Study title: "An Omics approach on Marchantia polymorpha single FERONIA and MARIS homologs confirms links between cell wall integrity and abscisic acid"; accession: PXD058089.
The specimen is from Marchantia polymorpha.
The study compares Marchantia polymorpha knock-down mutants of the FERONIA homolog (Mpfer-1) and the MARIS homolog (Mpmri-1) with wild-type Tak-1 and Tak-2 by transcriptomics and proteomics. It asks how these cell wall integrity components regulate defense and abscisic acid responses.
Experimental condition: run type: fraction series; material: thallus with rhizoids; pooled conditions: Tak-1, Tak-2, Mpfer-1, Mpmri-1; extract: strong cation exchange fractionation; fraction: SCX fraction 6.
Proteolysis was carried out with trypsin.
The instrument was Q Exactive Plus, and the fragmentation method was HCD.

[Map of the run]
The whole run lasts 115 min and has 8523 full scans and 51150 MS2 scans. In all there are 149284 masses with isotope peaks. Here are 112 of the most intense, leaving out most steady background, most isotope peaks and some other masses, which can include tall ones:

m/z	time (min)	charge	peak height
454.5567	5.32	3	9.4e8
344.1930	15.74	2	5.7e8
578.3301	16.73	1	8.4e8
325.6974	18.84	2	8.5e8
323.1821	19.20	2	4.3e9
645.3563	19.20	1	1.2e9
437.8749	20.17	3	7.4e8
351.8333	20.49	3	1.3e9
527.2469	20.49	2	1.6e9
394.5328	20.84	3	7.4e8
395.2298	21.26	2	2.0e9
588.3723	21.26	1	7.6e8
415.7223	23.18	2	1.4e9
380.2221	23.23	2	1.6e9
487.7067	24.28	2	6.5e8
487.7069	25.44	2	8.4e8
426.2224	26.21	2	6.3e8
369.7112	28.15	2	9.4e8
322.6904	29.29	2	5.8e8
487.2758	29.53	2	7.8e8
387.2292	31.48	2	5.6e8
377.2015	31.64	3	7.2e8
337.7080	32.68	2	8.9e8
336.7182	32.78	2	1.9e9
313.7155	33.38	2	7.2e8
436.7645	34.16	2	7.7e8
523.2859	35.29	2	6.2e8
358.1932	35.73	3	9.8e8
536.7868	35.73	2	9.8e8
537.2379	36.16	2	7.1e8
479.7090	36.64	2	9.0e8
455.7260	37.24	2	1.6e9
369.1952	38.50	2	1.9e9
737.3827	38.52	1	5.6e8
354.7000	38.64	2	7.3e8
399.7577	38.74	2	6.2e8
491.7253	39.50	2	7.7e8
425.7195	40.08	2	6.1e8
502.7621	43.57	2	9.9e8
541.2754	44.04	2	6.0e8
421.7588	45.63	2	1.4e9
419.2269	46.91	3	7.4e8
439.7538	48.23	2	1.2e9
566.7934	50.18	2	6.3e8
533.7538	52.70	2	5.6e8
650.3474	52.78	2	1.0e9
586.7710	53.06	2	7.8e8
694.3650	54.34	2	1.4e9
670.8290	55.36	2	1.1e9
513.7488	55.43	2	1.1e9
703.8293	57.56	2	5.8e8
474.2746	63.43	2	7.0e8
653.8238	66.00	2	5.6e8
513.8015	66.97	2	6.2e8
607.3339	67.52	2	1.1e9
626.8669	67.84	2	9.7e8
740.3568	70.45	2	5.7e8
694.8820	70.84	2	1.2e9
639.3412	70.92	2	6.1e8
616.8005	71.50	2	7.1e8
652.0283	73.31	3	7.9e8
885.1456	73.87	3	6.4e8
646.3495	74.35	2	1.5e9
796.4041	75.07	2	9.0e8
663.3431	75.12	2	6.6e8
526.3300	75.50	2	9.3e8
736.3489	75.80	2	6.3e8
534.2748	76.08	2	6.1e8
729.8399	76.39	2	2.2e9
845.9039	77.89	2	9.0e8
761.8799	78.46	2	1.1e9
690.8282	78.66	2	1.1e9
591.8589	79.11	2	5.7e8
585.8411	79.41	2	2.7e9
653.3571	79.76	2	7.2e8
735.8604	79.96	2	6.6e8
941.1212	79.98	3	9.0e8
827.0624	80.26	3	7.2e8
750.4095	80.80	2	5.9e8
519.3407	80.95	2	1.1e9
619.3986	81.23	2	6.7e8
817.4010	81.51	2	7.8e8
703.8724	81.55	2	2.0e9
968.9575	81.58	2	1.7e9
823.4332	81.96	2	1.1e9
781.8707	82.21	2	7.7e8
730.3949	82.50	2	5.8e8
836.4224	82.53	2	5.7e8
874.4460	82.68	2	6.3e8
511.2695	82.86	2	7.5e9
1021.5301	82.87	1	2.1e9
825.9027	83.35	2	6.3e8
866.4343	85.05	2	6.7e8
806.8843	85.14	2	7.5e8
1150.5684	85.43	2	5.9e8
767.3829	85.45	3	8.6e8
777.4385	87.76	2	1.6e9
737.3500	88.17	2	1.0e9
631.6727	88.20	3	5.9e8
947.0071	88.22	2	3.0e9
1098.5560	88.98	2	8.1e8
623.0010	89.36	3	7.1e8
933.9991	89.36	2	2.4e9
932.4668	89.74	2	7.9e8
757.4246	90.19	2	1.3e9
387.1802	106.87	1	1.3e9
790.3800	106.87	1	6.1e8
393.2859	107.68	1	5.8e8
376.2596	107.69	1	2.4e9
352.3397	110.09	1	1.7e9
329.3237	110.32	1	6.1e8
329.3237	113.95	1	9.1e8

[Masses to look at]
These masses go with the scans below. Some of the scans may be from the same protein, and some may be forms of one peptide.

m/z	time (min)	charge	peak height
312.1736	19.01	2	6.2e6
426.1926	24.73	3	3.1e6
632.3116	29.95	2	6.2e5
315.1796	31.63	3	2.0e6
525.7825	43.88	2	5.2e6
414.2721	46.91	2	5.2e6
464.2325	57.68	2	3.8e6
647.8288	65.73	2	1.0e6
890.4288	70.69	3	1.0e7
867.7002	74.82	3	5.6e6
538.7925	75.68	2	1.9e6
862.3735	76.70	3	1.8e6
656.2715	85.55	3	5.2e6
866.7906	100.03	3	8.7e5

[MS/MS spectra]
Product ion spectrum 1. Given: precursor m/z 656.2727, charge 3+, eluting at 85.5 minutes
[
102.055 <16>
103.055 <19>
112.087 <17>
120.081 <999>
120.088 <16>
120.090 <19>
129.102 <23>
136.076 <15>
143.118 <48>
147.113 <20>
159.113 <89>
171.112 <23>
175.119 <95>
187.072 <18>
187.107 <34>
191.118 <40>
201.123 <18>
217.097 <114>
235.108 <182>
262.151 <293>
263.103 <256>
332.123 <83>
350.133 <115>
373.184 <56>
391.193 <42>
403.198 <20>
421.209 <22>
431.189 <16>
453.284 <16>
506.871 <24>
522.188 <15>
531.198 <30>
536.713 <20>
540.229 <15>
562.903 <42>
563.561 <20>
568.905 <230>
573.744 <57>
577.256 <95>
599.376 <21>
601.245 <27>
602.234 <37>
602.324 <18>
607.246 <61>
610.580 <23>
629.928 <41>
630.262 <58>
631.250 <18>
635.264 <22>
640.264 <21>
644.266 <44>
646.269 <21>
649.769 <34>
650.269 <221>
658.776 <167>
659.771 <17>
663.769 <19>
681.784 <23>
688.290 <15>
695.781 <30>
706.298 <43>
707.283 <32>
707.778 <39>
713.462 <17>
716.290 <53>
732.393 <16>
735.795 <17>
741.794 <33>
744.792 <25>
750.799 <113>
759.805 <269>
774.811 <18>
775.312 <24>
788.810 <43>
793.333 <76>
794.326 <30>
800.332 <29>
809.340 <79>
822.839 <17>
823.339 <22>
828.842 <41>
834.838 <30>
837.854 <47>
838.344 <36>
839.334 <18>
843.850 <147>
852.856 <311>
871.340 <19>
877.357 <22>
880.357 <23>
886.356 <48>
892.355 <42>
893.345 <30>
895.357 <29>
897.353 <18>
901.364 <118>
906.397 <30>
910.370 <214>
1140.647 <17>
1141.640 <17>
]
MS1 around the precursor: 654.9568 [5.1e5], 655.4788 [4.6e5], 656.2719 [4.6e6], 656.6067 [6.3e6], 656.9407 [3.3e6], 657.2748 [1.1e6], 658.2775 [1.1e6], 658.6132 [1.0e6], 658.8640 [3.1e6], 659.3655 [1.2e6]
ID: not identified

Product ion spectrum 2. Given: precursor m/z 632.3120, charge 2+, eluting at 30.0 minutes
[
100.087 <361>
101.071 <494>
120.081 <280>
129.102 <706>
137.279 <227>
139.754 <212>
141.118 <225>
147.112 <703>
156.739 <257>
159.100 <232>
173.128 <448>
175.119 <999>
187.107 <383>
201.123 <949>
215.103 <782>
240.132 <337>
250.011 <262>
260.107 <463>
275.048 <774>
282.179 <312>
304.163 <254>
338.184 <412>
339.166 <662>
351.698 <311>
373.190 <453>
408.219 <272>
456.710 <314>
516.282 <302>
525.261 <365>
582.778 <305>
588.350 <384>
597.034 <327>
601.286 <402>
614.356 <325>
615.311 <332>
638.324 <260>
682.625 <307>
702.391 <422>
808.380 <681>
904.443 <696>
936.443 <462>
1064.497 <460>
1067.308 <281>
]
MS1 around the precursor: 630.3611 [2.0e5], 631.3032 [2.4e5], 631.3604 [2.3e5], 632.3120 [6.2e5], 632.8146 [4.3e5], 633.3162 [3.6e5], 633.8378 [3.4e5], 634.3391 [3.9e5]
ID: not identified

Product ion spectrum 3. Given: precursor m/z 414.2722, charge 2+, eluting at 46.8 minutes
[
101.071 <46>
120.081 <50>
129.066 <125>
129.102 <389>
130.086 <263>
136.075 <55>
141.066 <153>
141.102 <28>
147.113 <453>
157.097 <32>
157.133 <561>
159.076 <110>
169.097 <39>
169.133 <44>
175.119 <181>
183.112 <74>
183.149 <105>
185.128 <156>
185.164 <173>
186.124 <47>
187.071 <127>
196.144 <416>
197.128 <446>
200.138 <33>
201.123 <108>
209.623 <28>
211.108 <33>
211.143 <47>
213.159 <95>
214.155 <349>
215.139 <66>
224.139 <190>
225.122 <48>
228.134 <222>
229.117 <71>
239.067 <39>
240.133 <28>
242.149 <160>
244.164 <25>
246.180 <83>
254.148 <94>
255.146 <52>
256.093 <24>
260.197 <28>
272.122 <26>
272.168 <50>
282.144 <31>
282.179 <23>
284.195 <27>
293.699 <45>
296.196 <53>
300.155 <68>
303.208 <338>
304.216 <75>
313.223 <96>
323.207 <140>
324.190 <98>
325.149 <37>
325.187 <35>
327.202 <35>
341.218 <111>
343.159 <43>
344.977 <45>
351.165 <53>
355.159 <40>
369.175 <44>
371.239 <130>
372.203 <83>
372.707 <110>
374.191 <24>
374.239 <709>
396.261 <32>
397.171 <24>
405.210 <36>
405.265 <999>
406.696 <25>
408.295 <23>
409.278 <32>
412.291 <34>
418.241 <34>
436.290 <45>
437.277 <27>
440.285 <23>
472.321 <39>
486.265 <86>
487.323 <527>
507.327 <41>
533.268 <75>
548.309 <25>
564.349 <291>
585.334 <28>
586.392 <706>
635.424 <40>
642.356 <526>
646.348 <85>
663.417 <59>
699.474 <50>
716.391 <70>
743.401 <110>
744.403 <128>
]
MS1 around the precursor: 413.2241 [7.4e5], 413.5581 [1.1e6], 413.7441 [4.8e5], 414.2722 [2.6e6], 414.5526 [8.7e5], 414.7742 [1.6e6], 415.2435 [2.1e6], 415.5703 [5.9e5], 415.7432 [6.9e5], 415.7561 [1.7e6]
ID: QIVIAGVK [0.99]
Peak annotations:
147.11	y1
246.18	y2
374.24	y4
487.32	y5
244.16	y5 2+
586.39	y6
293.70	y6 2+
699.47	y7
242.15	b2
341.22	b3
129.10	y1-H2O
130.09	y1-NH3
224.14	b2-H2O
225.12	b2-NH3
323.21	b3-H2O
324.19	b3-NH3
436.29	b4-H2O
437.28	b4-NH3
507.33	b5-H2O
564.35	b6-H2O
663.42	b7-H2O
101.07	a1
214.16	a2
313.22	a3
405.27	precursor-H2O 2+
129.07	internal-AG
157.10	internal-GV
157.13	internal-IA-CO
185.13	internal-IA
185.16	internal-IV-CO
213.16	internal-IV
228.13	internal-AGV
284.20	internal-VIA

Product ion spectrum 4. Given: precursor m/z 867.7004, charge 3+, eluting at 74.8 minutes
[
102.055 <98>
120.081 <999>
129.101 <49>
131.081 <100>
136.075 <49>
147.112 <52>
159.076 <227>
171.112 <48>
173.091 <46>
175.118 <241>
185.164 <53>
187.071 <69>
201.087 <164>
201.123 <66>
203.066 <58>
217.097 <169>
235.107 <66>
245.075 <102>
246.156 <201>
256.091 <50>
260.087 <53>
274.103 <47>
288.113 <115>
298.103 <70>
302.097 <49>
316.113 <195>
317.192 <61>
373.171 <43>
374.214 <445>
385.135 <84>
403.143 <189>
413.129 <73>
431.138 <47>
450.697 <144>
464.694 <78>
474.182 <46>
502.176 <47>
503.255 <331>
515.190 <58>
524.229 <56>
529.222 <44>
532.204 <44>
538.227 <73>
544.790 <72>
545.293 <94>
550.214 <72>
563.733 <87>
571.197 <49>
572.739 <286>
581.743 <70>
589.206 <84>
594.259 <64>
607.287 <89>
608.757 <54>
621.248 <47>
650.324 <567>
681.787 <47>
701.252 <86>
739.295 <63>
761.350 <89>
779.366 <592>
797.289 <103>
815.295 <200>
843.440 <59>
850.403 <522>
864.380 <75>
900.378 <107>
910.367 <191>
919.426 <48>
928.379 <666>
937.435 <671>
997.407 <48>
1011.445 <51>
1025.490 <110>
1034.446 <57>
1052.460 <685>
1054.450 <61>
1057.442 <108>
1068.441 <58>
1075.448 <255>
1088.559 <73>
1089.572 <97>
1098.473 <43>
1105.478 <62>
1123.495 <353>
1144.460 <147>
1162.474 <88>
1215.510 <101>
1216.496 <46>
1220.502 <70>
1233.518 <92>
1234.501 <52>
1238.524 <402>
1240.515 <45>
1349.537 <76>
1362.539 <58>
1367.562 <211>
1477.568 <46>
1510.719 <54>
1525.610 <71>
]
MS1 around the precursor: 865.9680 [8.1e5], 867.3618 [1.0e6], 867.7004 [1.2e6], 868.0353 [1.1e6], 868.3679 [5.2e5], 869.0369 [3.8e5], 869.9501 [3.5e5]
ID: EM(ox)THADGGIFSAEDADSAEFEGAAR isolated at M+1 [0.90]; or EMTH(ox)ADGGIFSAEDADSAEFEGAAR isolated at M+1 [0.10]
The doubt is over which residue is modified.
Peak annotations (first sequence):
175.12	y1
246.16	y2
317.19	y3
374.21	y4
503.26	y5
650.32	y6
779.37	y7
850.40	y8
937.44	y9
1052.46	y10
1123.50	y11
1238.52	y12
1367.56	y13
515.19	b4
701.25	b6
815.30	b8
928.38	b9
464.69	b9 2+
1075.45	b10
538.23	b10 2+
1162.47	b11
581.74	b11 2+
1233.52	b12
681.79	b13 2+
739.30	b14 2+
761.35	y7-H2O
919.43	y9-H2O
1034.45	y10-H2O
1105.48	y11-H2O
797.29	b8-H2O
864.38	b9-CH4SO
910.37	b9-H2O
1011.45	b10-CH4SO
1057.44	b10-H2O
529.22	b10-H2O 2+
1144.46	b11-H2O
572.74	b11-H2O 2+
1215.51	b12-H2O
102.06	a1
131.08	internal-SA-CO
159.08	internal-SA
171.11	internal-GI
173.09	internal-AE-CO
187.07	internal-AD
201.09	internal-AE
203.07	internal-DS
217.10	internal-FS-H2O
235.11	internal-FS
245.08	internal-ED
256.09	internal-ADS-H2O
274.10	internal-ADS
298.10	internal-AED-H2O
302.10	internal-DAD
316.11	internal-AED
403.14	internal-SAED
431.14	internal-EDAD
120.08	imm. F

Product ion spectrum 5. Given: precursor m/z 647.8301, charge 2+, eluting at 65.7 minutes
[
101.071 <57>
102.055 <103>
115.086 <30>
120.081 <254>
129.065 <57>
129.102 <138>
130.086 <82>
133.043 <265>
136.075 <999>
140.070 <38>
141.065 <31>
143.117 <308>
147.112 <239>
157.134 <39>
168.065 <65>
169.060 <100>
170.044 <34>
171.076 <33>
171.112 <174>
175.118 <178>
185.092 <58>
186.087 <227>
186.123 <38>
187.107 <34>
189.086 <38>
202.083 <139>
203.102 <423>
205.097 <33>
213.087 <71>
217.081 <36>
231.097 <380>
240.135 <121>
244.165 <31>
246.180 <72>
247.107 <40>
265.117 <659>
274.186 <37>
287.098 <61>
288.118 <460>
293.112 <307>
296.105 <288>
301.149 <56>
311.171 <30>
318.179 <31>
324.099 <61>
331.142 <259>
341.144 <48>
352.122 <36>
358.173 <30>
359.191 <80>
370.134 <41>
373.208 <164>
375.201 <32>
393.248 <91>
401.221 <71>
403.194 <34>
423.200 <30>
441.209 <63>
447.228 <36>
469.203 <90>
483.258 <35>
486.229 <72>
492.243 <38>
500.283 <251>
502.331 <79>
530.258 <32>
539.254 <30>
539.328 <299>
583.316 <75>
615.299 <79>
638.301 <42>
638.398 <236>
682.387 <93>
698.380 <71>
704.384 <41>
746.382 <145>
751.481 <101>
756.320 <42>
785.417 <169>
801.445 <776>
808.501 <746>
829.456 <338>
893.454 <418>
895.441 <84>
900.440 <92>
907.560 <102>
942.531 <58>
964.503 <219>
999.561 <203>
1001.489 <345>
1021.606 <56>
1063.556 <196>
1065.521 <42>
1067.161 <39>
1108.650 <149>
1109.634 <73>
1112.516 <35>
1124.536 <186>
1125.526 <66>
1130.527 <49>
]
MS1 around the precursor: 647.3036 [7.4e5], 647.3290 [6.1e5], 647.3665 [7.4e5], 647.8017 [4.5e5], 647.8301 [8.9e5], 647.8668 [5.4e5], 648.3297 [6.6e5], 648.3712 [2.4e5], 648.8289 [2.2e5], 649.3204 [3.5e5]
ID: AVC(cam)YPSDTILR [0.60]; or TEGIFVM(ox)PVER isolated at M+1 [0.20]
The fragments do not clearly separate these candidates.
Peak annotations (first sequence):
175.12	y1
502.33	y4
704.38	y6
801.45	y7
401.22	y7 2+
964.50	y8
1124.54	y9
171.11	b2
331.14	b3
143.12	a2
133.04	imm. C(cam)
136.08	imm. Y
Likely also present: YETDSGTFFVK [z=2] - y1 147.11, y2 246.18, b2 293.11, y3 393.25, y6 698.38, y7 785.42, y8 900.44, y9 1001.49, y10 1130.53

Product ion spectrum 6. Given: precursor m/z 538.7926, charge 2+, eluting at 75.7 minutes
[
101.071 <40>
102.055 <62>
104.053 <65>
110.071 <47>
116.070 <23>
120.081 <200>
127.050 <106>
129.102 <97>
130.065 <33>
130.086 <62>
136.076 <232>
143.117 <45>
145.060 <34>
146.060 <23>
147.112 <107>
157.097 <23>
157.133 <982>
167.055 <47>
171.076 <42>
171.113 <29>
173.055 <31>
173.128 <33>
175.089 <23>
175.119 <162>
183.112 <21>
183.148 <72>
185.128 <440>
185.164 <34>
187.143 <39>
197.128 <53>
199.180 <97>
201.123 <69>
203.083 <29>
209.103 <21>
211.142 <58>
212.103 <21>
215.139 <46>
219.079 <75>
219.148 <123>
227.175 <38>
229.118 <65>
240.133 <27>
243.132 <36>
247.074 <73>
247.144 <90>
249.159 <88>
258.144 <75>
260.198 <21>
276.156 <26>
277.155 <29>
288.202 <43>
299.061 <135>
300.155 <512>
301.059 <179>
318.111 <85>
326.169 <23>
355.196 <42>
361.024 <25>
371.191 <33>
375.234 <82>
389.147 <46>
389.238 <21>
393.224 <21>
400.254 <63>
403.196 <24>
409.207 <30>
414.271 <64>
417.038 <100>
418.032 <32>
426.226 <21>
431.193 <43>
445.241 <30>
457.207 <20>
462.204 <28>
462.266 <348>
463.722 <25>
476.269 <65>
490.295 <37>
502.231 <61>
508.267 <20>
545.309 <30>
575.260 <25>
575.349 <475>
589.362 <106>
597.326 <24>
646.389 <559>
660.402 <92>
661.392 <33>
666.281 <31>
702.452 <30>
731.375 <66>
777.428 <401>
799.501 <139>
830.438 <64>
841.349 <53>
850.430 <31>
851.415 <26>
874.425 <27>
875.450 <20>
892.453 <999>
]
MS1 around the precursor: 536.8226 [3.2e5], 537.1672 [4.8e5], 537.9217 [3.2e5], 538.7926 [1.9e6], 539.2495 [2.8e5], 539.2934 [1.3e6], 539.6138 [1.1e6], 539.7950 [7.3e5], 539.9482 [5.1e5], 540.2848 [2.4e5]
ID: ALDMALSSLR [0.99]
Peak annotations:
175.12	y1
288.20	y2
375.23	y3
462.27	y4
575.35	y5
646.39	y6
777.43	y7
892.45	y8
185.13	b2
300.16	b3
431.19	b4
502.23	b5
445.24	y4-NH3
157.13	a2
173.13	internal-LS-CO
175.09	internal-MA-CO
183.11	internal-LS-H2O
201.12	internal-LS
203.08	internal-MA
219.08	internal-DM-CO
229.12	internal-LD
247.07	internal-DM
318.11	internal-DMA
104.05	imm. M

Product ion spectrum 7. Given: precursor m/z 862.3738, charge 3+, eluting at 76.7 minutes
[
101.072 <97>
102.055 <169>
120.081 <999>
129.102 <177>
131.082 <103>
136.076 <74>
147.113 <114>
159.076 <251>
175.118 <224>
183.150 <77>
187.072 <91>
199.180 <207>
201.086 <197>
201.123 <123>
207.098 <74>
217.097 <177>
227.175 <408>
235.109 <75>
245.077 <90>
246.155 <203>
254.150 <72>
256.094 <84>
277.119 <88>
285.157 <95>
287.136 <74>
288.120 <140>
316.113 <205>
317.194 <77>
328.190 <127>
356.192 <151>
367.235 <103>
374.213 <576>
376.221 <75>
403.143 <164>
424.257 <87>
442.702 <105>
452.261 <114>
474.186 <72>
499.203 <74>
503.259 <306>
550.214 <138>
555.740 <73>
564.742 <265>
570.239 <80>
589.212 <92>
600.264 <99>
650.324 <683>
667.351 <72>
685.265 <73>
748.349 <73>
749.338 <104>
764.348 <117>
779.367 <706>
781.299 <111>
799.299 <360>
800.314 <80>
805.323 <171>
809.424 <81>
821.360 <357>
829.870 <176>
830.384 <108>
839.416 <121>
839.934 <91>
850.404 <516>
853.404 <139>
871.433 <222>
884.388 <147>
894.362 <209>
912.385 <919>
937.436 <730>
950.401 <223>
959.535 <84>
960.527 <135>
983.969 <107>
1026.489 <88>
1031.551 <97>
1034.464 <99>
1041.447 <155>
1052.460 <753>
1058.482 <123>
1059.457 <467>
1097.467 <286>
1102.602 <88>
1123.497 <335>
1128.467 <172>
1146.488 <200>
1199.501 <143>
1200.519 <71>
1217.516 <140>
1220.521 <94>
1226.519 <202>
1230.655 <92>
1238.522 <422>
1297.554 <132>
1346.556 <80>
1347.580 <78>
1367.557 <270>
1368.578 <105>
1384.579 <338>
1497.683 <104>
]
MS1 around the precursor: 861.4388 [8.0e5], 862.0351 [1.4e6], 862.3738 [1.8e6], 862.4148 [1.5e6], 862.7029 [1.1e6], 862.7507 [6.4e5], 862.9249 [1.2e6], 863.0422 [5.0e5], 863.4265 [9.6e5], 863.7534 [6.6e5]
ID: EMTHADGGIFSAEDADSAEFEGAAR isolated at M+1 [0.90]
Peak annotations:
175.12	y1
246.16	y2
317.19	y3
374.21	y4
503.26	y5
650.32	y6
779.37	y7
850.40	y8
937.44	y9
1052.46	y10
1123.50	y11
1238.52	y12
1367.56	y13
499.20	b4
570.24	b5
685.27	b6
799.30	b8
912.39	b9
1059.46	b10
1146.49	b11
1217.52	b12
1346.56	b13
1034.46	y10-H2O
1220.52	y12-H2O
884.39	y17-H2O 2+
781.30	b8-H2O
894.36	b9-H2O
1041.45	b10-H2O
1128.47	b11-H2O
564.74	b11-H2O 2+
1199.50	b12-H2O
600.26	b12-H2O 2+
102.06	a1
131.08	internal-SA-CO
159.08	internal-SA
187.07	internal-AD
201.09	internal-AE
217.10	internal-FS-H2O
235.11	internal-FS
245.08	internal-ED
277.12	internal-EF
288.12	internal-SAE
316.11	internal-AED
403.14	internal-SAED
120.08	imm. F

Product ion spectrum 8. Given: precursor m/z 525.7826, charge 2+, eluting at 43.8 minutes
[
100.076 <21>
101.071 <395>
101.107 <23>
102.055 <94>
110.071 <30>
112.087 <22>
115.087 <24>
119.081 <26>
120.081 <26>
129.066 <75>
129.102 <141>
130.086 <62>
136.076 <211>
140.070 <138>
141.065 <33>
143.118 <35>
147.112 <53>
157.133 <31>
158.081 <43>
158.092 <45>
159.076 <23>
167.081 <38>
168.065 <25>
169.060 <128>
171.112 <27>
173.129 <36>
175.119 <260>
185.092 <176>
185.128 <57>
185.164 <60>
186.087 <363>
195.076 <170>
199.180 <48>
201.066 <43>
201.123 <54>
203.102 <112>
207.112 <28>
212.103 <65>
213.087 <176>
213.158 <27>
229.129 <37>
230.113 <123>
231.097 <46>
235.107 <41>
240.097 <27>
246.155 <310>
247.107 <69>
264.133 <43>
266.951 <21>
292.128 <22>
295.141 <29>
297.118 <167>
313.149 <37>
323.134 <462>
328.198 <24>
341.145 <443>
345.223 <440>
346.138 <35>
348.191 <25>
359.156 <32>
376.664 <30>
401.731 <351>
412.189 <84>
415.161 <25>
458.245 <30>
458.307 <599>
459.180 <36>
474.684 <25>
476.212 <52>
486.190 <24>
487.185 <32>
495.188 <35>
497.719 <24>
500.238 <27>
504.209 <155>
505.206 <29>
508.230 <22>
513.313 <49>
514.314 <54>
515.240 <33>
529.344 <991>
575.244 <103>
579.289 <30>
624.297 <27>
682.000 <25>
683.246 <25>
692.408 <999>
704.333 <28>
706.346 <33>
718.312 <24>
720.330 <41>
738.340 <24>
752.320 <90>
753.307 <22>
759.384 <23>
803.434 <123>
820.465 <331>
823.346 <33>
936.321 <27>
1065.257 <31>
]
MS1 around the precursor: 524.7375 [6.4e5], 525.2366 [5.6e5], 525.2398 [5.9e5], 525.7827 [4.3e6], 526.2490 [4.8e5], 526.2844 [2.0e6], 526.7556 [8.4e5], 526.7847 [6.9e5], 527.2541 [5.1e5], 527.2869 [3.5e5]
ID: ETQYALVAR [0.99]
Peak annotations:
175.12	y1
246.16	y2
345.22	y3
458.31	y4
529.34	y5
692.41	y6
820.47	y7
231.10	b2
359.16	b3
158.09	y1-NH3
229.13	y2-NH3
328.20	y3-NH3
803.43	y7-NH3
213.09	b2-H2O
341.15	b3-H2O
504.21	b4-H2O
575.24	b5-H2O
102.06	a1
203.10	a2
143.12	internal-VA-CO
157.13	internal-AL-CO
171.11	internal-VA
185.13	internal-AL
185.16	internal-LV-CO
207.11	internal-YA-CO
212.10	internal-TQ-H2O
213.16	internal-LV
230.11	internal-TQ
235.11	internal-YA
264.13	internal-QY-CO
292.13	internal-QY
348.19	internal-YAL
101.07	imm. Q
112.09	imm. R-NH3
136.08	imm. Y

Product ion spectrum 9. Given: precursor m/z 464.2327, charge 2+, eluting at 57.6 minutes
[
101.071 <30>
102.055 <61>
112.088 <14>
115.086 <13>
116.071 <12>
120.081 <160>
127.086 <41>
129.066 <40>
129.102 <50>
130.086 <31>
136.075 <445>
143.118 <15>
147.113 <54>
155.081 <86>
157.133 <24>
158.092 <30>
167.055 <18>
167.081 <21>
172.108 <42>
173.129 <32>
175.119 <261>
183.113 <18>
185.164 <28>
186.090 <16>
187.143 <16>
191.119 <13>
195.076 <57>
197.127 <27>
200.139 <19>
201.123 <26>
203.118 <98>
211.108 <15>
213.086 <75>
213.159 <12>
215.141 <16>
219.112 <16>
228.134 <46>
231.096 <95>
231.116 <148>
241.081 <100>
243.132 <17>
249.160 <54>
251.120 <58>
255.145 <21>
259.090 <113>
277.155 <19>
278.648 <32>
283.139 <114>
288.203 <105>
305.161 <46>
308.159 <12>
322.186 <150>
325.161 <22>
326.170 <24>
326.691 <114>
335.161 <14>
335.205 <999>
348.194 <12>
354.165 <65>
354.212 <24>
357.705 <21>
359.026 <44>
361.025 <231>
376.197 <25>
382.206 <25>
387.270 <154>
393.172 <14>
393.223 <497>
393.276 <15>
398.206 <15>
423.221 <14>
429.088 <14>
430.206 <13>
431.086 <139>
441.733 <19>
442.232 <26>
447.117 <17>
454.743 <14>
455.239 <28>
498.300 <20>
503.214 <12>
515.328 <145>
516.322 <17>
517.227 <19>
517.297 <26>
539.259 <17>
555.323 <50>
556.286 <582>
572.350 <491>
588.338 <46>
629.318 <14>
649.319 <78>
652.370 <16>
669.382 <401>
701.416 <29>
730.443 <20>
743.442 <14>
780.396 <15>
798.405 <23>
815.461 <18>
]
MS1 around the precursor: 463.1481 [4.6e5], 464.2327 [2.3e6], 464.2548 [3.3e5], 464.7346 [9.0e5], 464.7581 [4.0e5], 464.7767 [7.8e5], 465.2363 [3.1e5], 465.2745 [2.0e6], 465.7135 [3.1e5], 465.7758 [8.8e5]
ID: EELYAFR [0.99]
Peak annotations:
175.12	y1
322.19	y2
393.22	y3
556.29	y4
278.65	y4 2+
798.41	y6
259.09	b2
158.09	y1-NH3
305.16	y2-NH3
376.20	y3-NH3
539.26	y4-NH3
780.40	y6-H2O
241.08	b2-H2O
354.17	b3-H2O
517.23	b4-H2O
102.06	a1
231.10	a2
191.12	internal-AF-CO
215.14	internal-EL-CO
219.11	internal-AF
243.13	internal-EL
249.16	internal-LY-CO
277.16	internal-LY
348.19	internal-LYA
112.09	imm. R-NH3
120.08	imm. F
136.08	imm. Y

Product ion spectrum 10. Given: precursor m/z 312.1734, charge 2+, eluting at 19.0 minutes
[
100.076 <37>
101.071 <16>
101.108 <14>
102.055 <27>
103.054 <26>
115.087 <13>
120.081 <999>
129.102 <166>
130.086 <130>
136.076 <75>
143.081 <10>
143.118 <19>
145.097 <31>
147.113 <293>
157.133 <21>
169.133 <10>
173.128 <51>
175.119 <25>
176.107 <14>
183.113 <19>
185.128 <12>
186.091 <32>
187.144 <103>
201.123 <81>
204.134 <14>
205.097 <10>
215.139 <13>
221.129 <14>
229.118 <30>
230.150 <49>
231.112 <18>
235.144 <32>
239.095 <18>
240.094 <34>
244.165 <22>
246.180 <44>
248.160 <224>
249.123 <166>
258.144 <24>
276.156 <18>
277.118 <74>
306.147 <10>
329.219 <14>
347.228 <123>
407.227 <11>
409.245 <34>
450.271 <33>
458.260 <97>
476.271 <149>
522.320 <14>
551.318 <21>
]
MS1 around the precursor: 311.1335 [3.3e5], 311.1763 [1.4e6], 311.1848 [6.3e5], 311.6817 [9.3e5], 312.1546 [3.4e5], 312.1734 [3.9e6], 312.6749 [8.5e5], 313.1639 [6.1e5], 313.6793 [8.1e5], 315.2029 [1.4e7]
ID: unidentified

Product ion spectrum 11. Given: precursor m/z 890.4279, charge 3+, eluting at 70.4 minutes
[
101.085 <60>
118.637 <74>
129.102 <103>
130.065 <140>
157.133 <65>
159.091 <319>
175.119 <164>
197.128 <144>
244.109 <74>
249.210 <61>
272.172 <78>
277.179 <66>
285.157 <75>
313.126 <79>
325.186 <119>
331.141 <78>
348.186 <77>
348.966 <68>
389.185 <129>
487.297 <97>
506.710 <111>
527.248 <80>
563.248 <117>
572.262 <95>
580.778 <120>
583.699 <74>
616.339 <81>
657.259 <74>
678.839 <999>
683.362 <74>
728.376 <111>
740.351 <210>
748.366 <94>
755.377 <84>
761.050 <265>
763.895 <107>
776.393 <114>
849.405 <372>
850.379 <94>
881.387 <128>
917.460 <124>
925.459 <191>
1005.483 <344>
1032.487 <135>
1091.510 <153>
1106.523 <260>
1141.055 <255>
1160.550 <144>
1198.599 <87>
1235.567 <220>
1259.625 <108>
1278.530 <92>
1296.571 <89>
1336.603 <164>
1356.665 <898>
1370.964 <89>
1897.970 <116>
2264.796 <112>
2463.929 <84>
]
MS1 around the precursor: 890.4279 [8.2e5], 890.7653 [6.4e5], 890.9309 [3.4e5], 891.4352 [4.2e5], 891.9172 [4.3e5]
ID: WSDPGNGTQSLAVPVQDSDVESKPR [0.99]
Peak annotations:
175.12	y1
272.17	y2
487.30	y4
616.34	y5
917.46	y8
1032.49	y9
1160.55	y10
580.78	y10 2+
1259.63	y11
1356.67	y12
678.84	y12 2+
728.38	y13 2+
763.90	y14 2+
1141.06	y22 2+
761.05	y22 3+
1198.60	y23 2+
657.26	b6
572.26	y10-NH3 2+
755.38	y14-NH3 2+
1296.57	b13-NH3
197.13	internal-VP
325.19	internal-PVQ
527.25	internal-PVQDS
159.09	imm. W

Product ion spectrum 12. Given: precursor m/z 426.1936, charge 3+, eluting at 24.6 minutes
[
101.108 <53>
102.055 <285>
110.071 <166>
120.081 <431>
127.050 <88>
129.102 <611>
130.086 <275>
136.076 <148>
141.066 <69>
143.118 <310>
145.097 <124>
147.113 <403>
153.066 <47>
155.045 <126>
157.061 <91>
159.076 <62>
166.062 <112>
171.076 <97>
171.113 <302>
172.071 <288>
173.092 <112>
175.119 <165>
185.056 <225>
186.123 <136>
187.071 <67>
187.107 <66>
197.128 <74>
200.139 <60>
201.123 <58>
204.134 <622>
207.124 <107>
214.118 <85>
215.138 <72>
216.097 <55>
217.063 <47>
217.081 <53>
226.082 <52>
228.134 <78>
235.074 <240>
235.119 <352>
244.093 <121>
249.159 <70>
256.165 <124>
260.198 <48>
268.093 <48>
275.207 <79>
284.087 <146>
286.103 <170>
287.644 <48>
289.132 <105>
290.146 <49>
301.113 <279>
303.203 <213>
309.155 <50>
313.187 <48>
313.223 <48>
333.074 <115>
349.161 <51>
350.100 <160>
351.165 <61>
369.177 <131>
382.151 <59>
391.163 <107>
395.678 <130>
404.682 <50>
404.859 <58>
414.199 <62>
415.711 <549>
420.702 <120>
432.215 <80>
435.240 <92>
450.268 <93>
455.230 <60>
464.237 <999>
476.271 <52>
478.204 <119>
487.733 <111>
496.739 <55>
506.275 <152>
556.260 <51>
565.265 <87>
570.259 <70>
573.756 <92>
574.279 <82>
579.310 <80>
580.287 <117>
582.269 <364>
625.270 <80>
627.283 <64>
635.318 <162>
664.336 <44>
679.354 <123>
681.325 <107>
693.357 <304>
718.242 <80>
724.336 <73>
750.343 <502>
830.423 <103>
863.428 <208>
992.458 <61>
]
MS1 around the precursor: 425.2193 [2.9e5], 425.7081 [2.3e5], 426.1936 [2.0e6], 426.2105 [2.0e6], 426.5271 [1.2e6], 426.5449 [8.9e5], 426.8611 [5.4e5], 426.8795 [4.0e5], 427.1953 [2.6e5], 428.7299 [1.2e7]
ID: M(ox)SDPHNEFVGK [0.99]
Peak annotations:
147.11	y1
204.13	y2
303.20	y3
450.27	y4
579.31	y5
693.36	y6
830.42	y7
415.71	y7 2+
464.24	y8 2+
565.27	y10 2+
235.07	b2
350.10	b3
129.10	y1-H2O
130.09	y1-NH3
186.12	y2-H2O
187.11	y2-NH3
455.23	y8-H2O 2+
556.26	y10-H2O 2+
171.08	b2-CH4SO
217.06	b2-H2O
286.10	b3-CH4SO
404.86	precursor-CH4SO 3+
349.16	internal-PHN
391.16	internal-NEF
478.20	internal-PHNE
625.27	internal-PHNEF
724.34	internal-PHNEFV
101.11	imm. K
102.06	imm. E
110.07	imm. H
120.08	imm. F
Likely also present: IGNEIDEAC(cam)KK [z=3] - b2 171.11, y2 275.21, b4 414.20, y3 435.24, y4 506.28, y5 635.32, y6 750.34, y7 863.43

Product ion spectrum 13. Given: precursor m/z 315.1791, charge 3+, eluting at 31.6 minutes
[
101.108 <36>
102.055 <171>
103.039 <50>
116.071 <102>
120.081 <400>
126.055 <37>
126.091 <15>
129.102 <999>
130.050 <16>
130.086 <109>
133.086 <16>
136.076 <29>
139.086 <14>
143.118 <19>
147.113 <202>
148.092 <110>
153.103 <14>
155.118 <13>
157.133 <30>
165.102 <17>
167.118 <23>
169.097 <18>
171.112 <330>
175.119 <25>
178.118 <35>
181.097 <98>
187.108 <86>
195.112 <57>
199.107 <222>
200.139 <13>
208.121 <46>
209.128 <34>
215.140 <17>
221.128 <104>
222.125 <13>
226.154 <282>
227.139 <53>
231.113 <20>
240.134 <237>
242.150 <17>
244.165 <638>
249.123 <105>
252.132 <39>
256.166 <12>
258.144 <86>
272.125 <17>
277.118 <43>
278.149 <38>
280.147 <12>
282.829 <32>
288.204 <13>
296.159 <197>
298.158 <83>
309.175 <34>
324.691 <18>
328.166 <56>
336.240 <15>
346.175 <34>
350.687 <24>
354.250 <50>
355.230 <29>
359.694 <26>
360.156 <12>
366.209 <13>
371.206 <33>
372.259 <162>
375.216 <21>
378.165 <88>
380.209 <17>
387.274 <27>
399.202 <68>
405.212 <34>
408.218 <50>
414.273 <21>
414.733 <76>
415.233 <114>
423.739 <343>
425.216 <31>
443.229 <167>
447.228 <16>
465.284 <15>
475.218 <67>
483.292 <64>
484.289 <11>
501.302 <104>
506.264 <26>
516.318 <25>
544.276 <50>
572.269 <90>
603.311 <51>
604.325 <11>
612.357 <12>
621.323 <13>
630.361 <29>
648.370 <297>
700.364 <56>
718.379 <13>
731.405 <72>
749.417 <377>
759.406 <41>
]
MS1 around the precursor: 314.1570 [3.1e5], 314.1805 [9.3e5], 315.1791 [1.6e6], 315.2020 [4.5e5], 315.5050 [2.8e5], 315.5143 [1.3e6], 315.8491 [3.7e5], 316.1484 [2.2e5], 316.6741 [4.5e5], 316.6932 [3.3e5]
ID: TFPEKPPK [0.98]
Peak annotations:
147.11	y1
244.17	y2
171.11	y3 2+
249.12	b2
346.18	b3
475.22	b4
603.31	b5
700.36	b6
350.69	b6 2+
129.10	y1-H2O
130.09	y1-NH3
226.15	y2-H2O
227.14	y2-NH3
231.11	b2-H2O
328.17	b3-H2O
221.13	a2
309.18	precursor-H2O 3+
101.11	imm. K
102.06	imm. E
120.08	imm. F

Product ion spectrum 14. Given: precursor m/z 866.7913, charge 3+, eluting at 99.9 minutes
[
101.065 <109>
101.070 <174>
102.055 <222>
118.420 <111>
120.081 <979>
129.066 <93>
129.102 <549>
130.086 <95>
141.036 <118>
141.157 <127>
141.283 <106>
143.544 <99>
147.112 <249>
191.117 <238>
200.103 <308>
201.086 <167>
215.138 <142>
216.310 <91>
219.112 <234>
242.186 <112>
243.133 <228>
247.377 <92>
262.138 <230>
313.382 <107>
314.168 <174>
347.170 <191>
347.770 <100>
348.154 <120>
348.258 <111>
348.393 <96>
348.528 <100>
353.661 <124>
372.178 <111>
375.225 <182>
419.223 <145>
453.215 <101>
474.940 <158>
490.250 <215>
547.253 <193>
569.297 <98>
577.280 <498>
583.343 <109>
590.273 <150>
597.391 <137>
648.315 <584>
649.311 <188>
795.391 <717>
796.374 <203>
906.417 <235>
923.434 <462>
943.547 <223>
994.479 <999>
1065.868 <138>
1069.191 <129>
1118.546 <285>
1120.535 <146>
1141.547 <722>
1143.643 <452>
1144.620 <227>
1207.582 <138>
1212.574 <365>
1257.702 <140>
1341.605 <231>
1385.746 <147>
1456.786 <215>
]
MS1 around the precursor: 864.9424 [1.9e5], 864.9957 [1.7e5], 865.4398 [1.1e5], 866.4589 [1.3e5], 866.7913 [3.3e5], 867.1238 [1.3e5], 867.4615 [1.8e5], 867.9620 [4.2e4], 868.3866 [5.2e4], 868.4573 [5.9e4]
ID: unidentified

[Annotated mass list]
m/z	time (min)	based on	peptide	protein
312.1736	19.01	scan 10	unassigned	-
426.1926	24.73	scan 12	M(ox)SDPHNEFVGK	Spermatogenesis-associated protein 20-like TRX domain-containing protein (A0A176VST0)
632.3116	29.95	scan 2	unassigned	-
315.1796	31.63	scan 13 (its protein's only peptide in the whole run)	TFPEKPPK	Amidase domain-containing protein (A0A176VQ25) (rests on one peptide)
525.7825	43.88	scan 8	ETQYALVAR	Spermatogenesis-associated protein 20-like TRX domain-containing protein (A0A176VST0)
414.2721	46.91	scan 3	QIVIAGVK	Spermatogenesis-associated protein 20-like TRX domain-containing protein (A0A176VST0)
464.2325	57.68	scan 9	EELYAFR	Spermatogenesis-associated protein 20-like TRX domain-containing protein (A0A176VST0)
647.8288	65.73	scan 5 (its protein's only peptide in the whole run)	AVC(cam)YPSDTILR (uncertain)	tRNA(His) guanylyltransferase (A0A176WN29), if the peptide is right (rests on one peptide)
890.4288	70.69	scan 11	WSDPGNGTQSLAVPVQDSDVESKPR	Uncharacterized protein (A0AAF6BMW8)
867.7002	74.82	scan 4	EM(ox)THADGGIFSAEDADSAEFEGAAR isolated at M+1 (site uncertain)	Spermatogenesis-associated protein 20-like TRX domain-containing protein (A0A176VST0)
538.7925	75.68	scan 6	ALDMALSSLR	Spermatogenesis-associated protein 20-like TRX domain-containing protein (A0A176VST0)
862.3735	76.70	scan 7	EMTHADGGIFSAEDADSAEFEGAAR isolated at M+1	Spermatogenesis-associated protein 20-like TRX domain-containing protein (A0A176VST0)
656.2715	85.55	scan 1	unassigned	-
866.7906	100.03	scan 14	unassigned	-

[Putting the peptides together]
- Scans 3, 4, 6, 7, 8, 9 and 12: 6 peptides of Spermatogenesis-associated protein 20-like TRX domain-containing protein (AXG93_369s1010, A0A176VST0). These scans cover residues 402-411, 463-471, 480-504, 547-557, 589-595 and 817-824 of its 922 residues.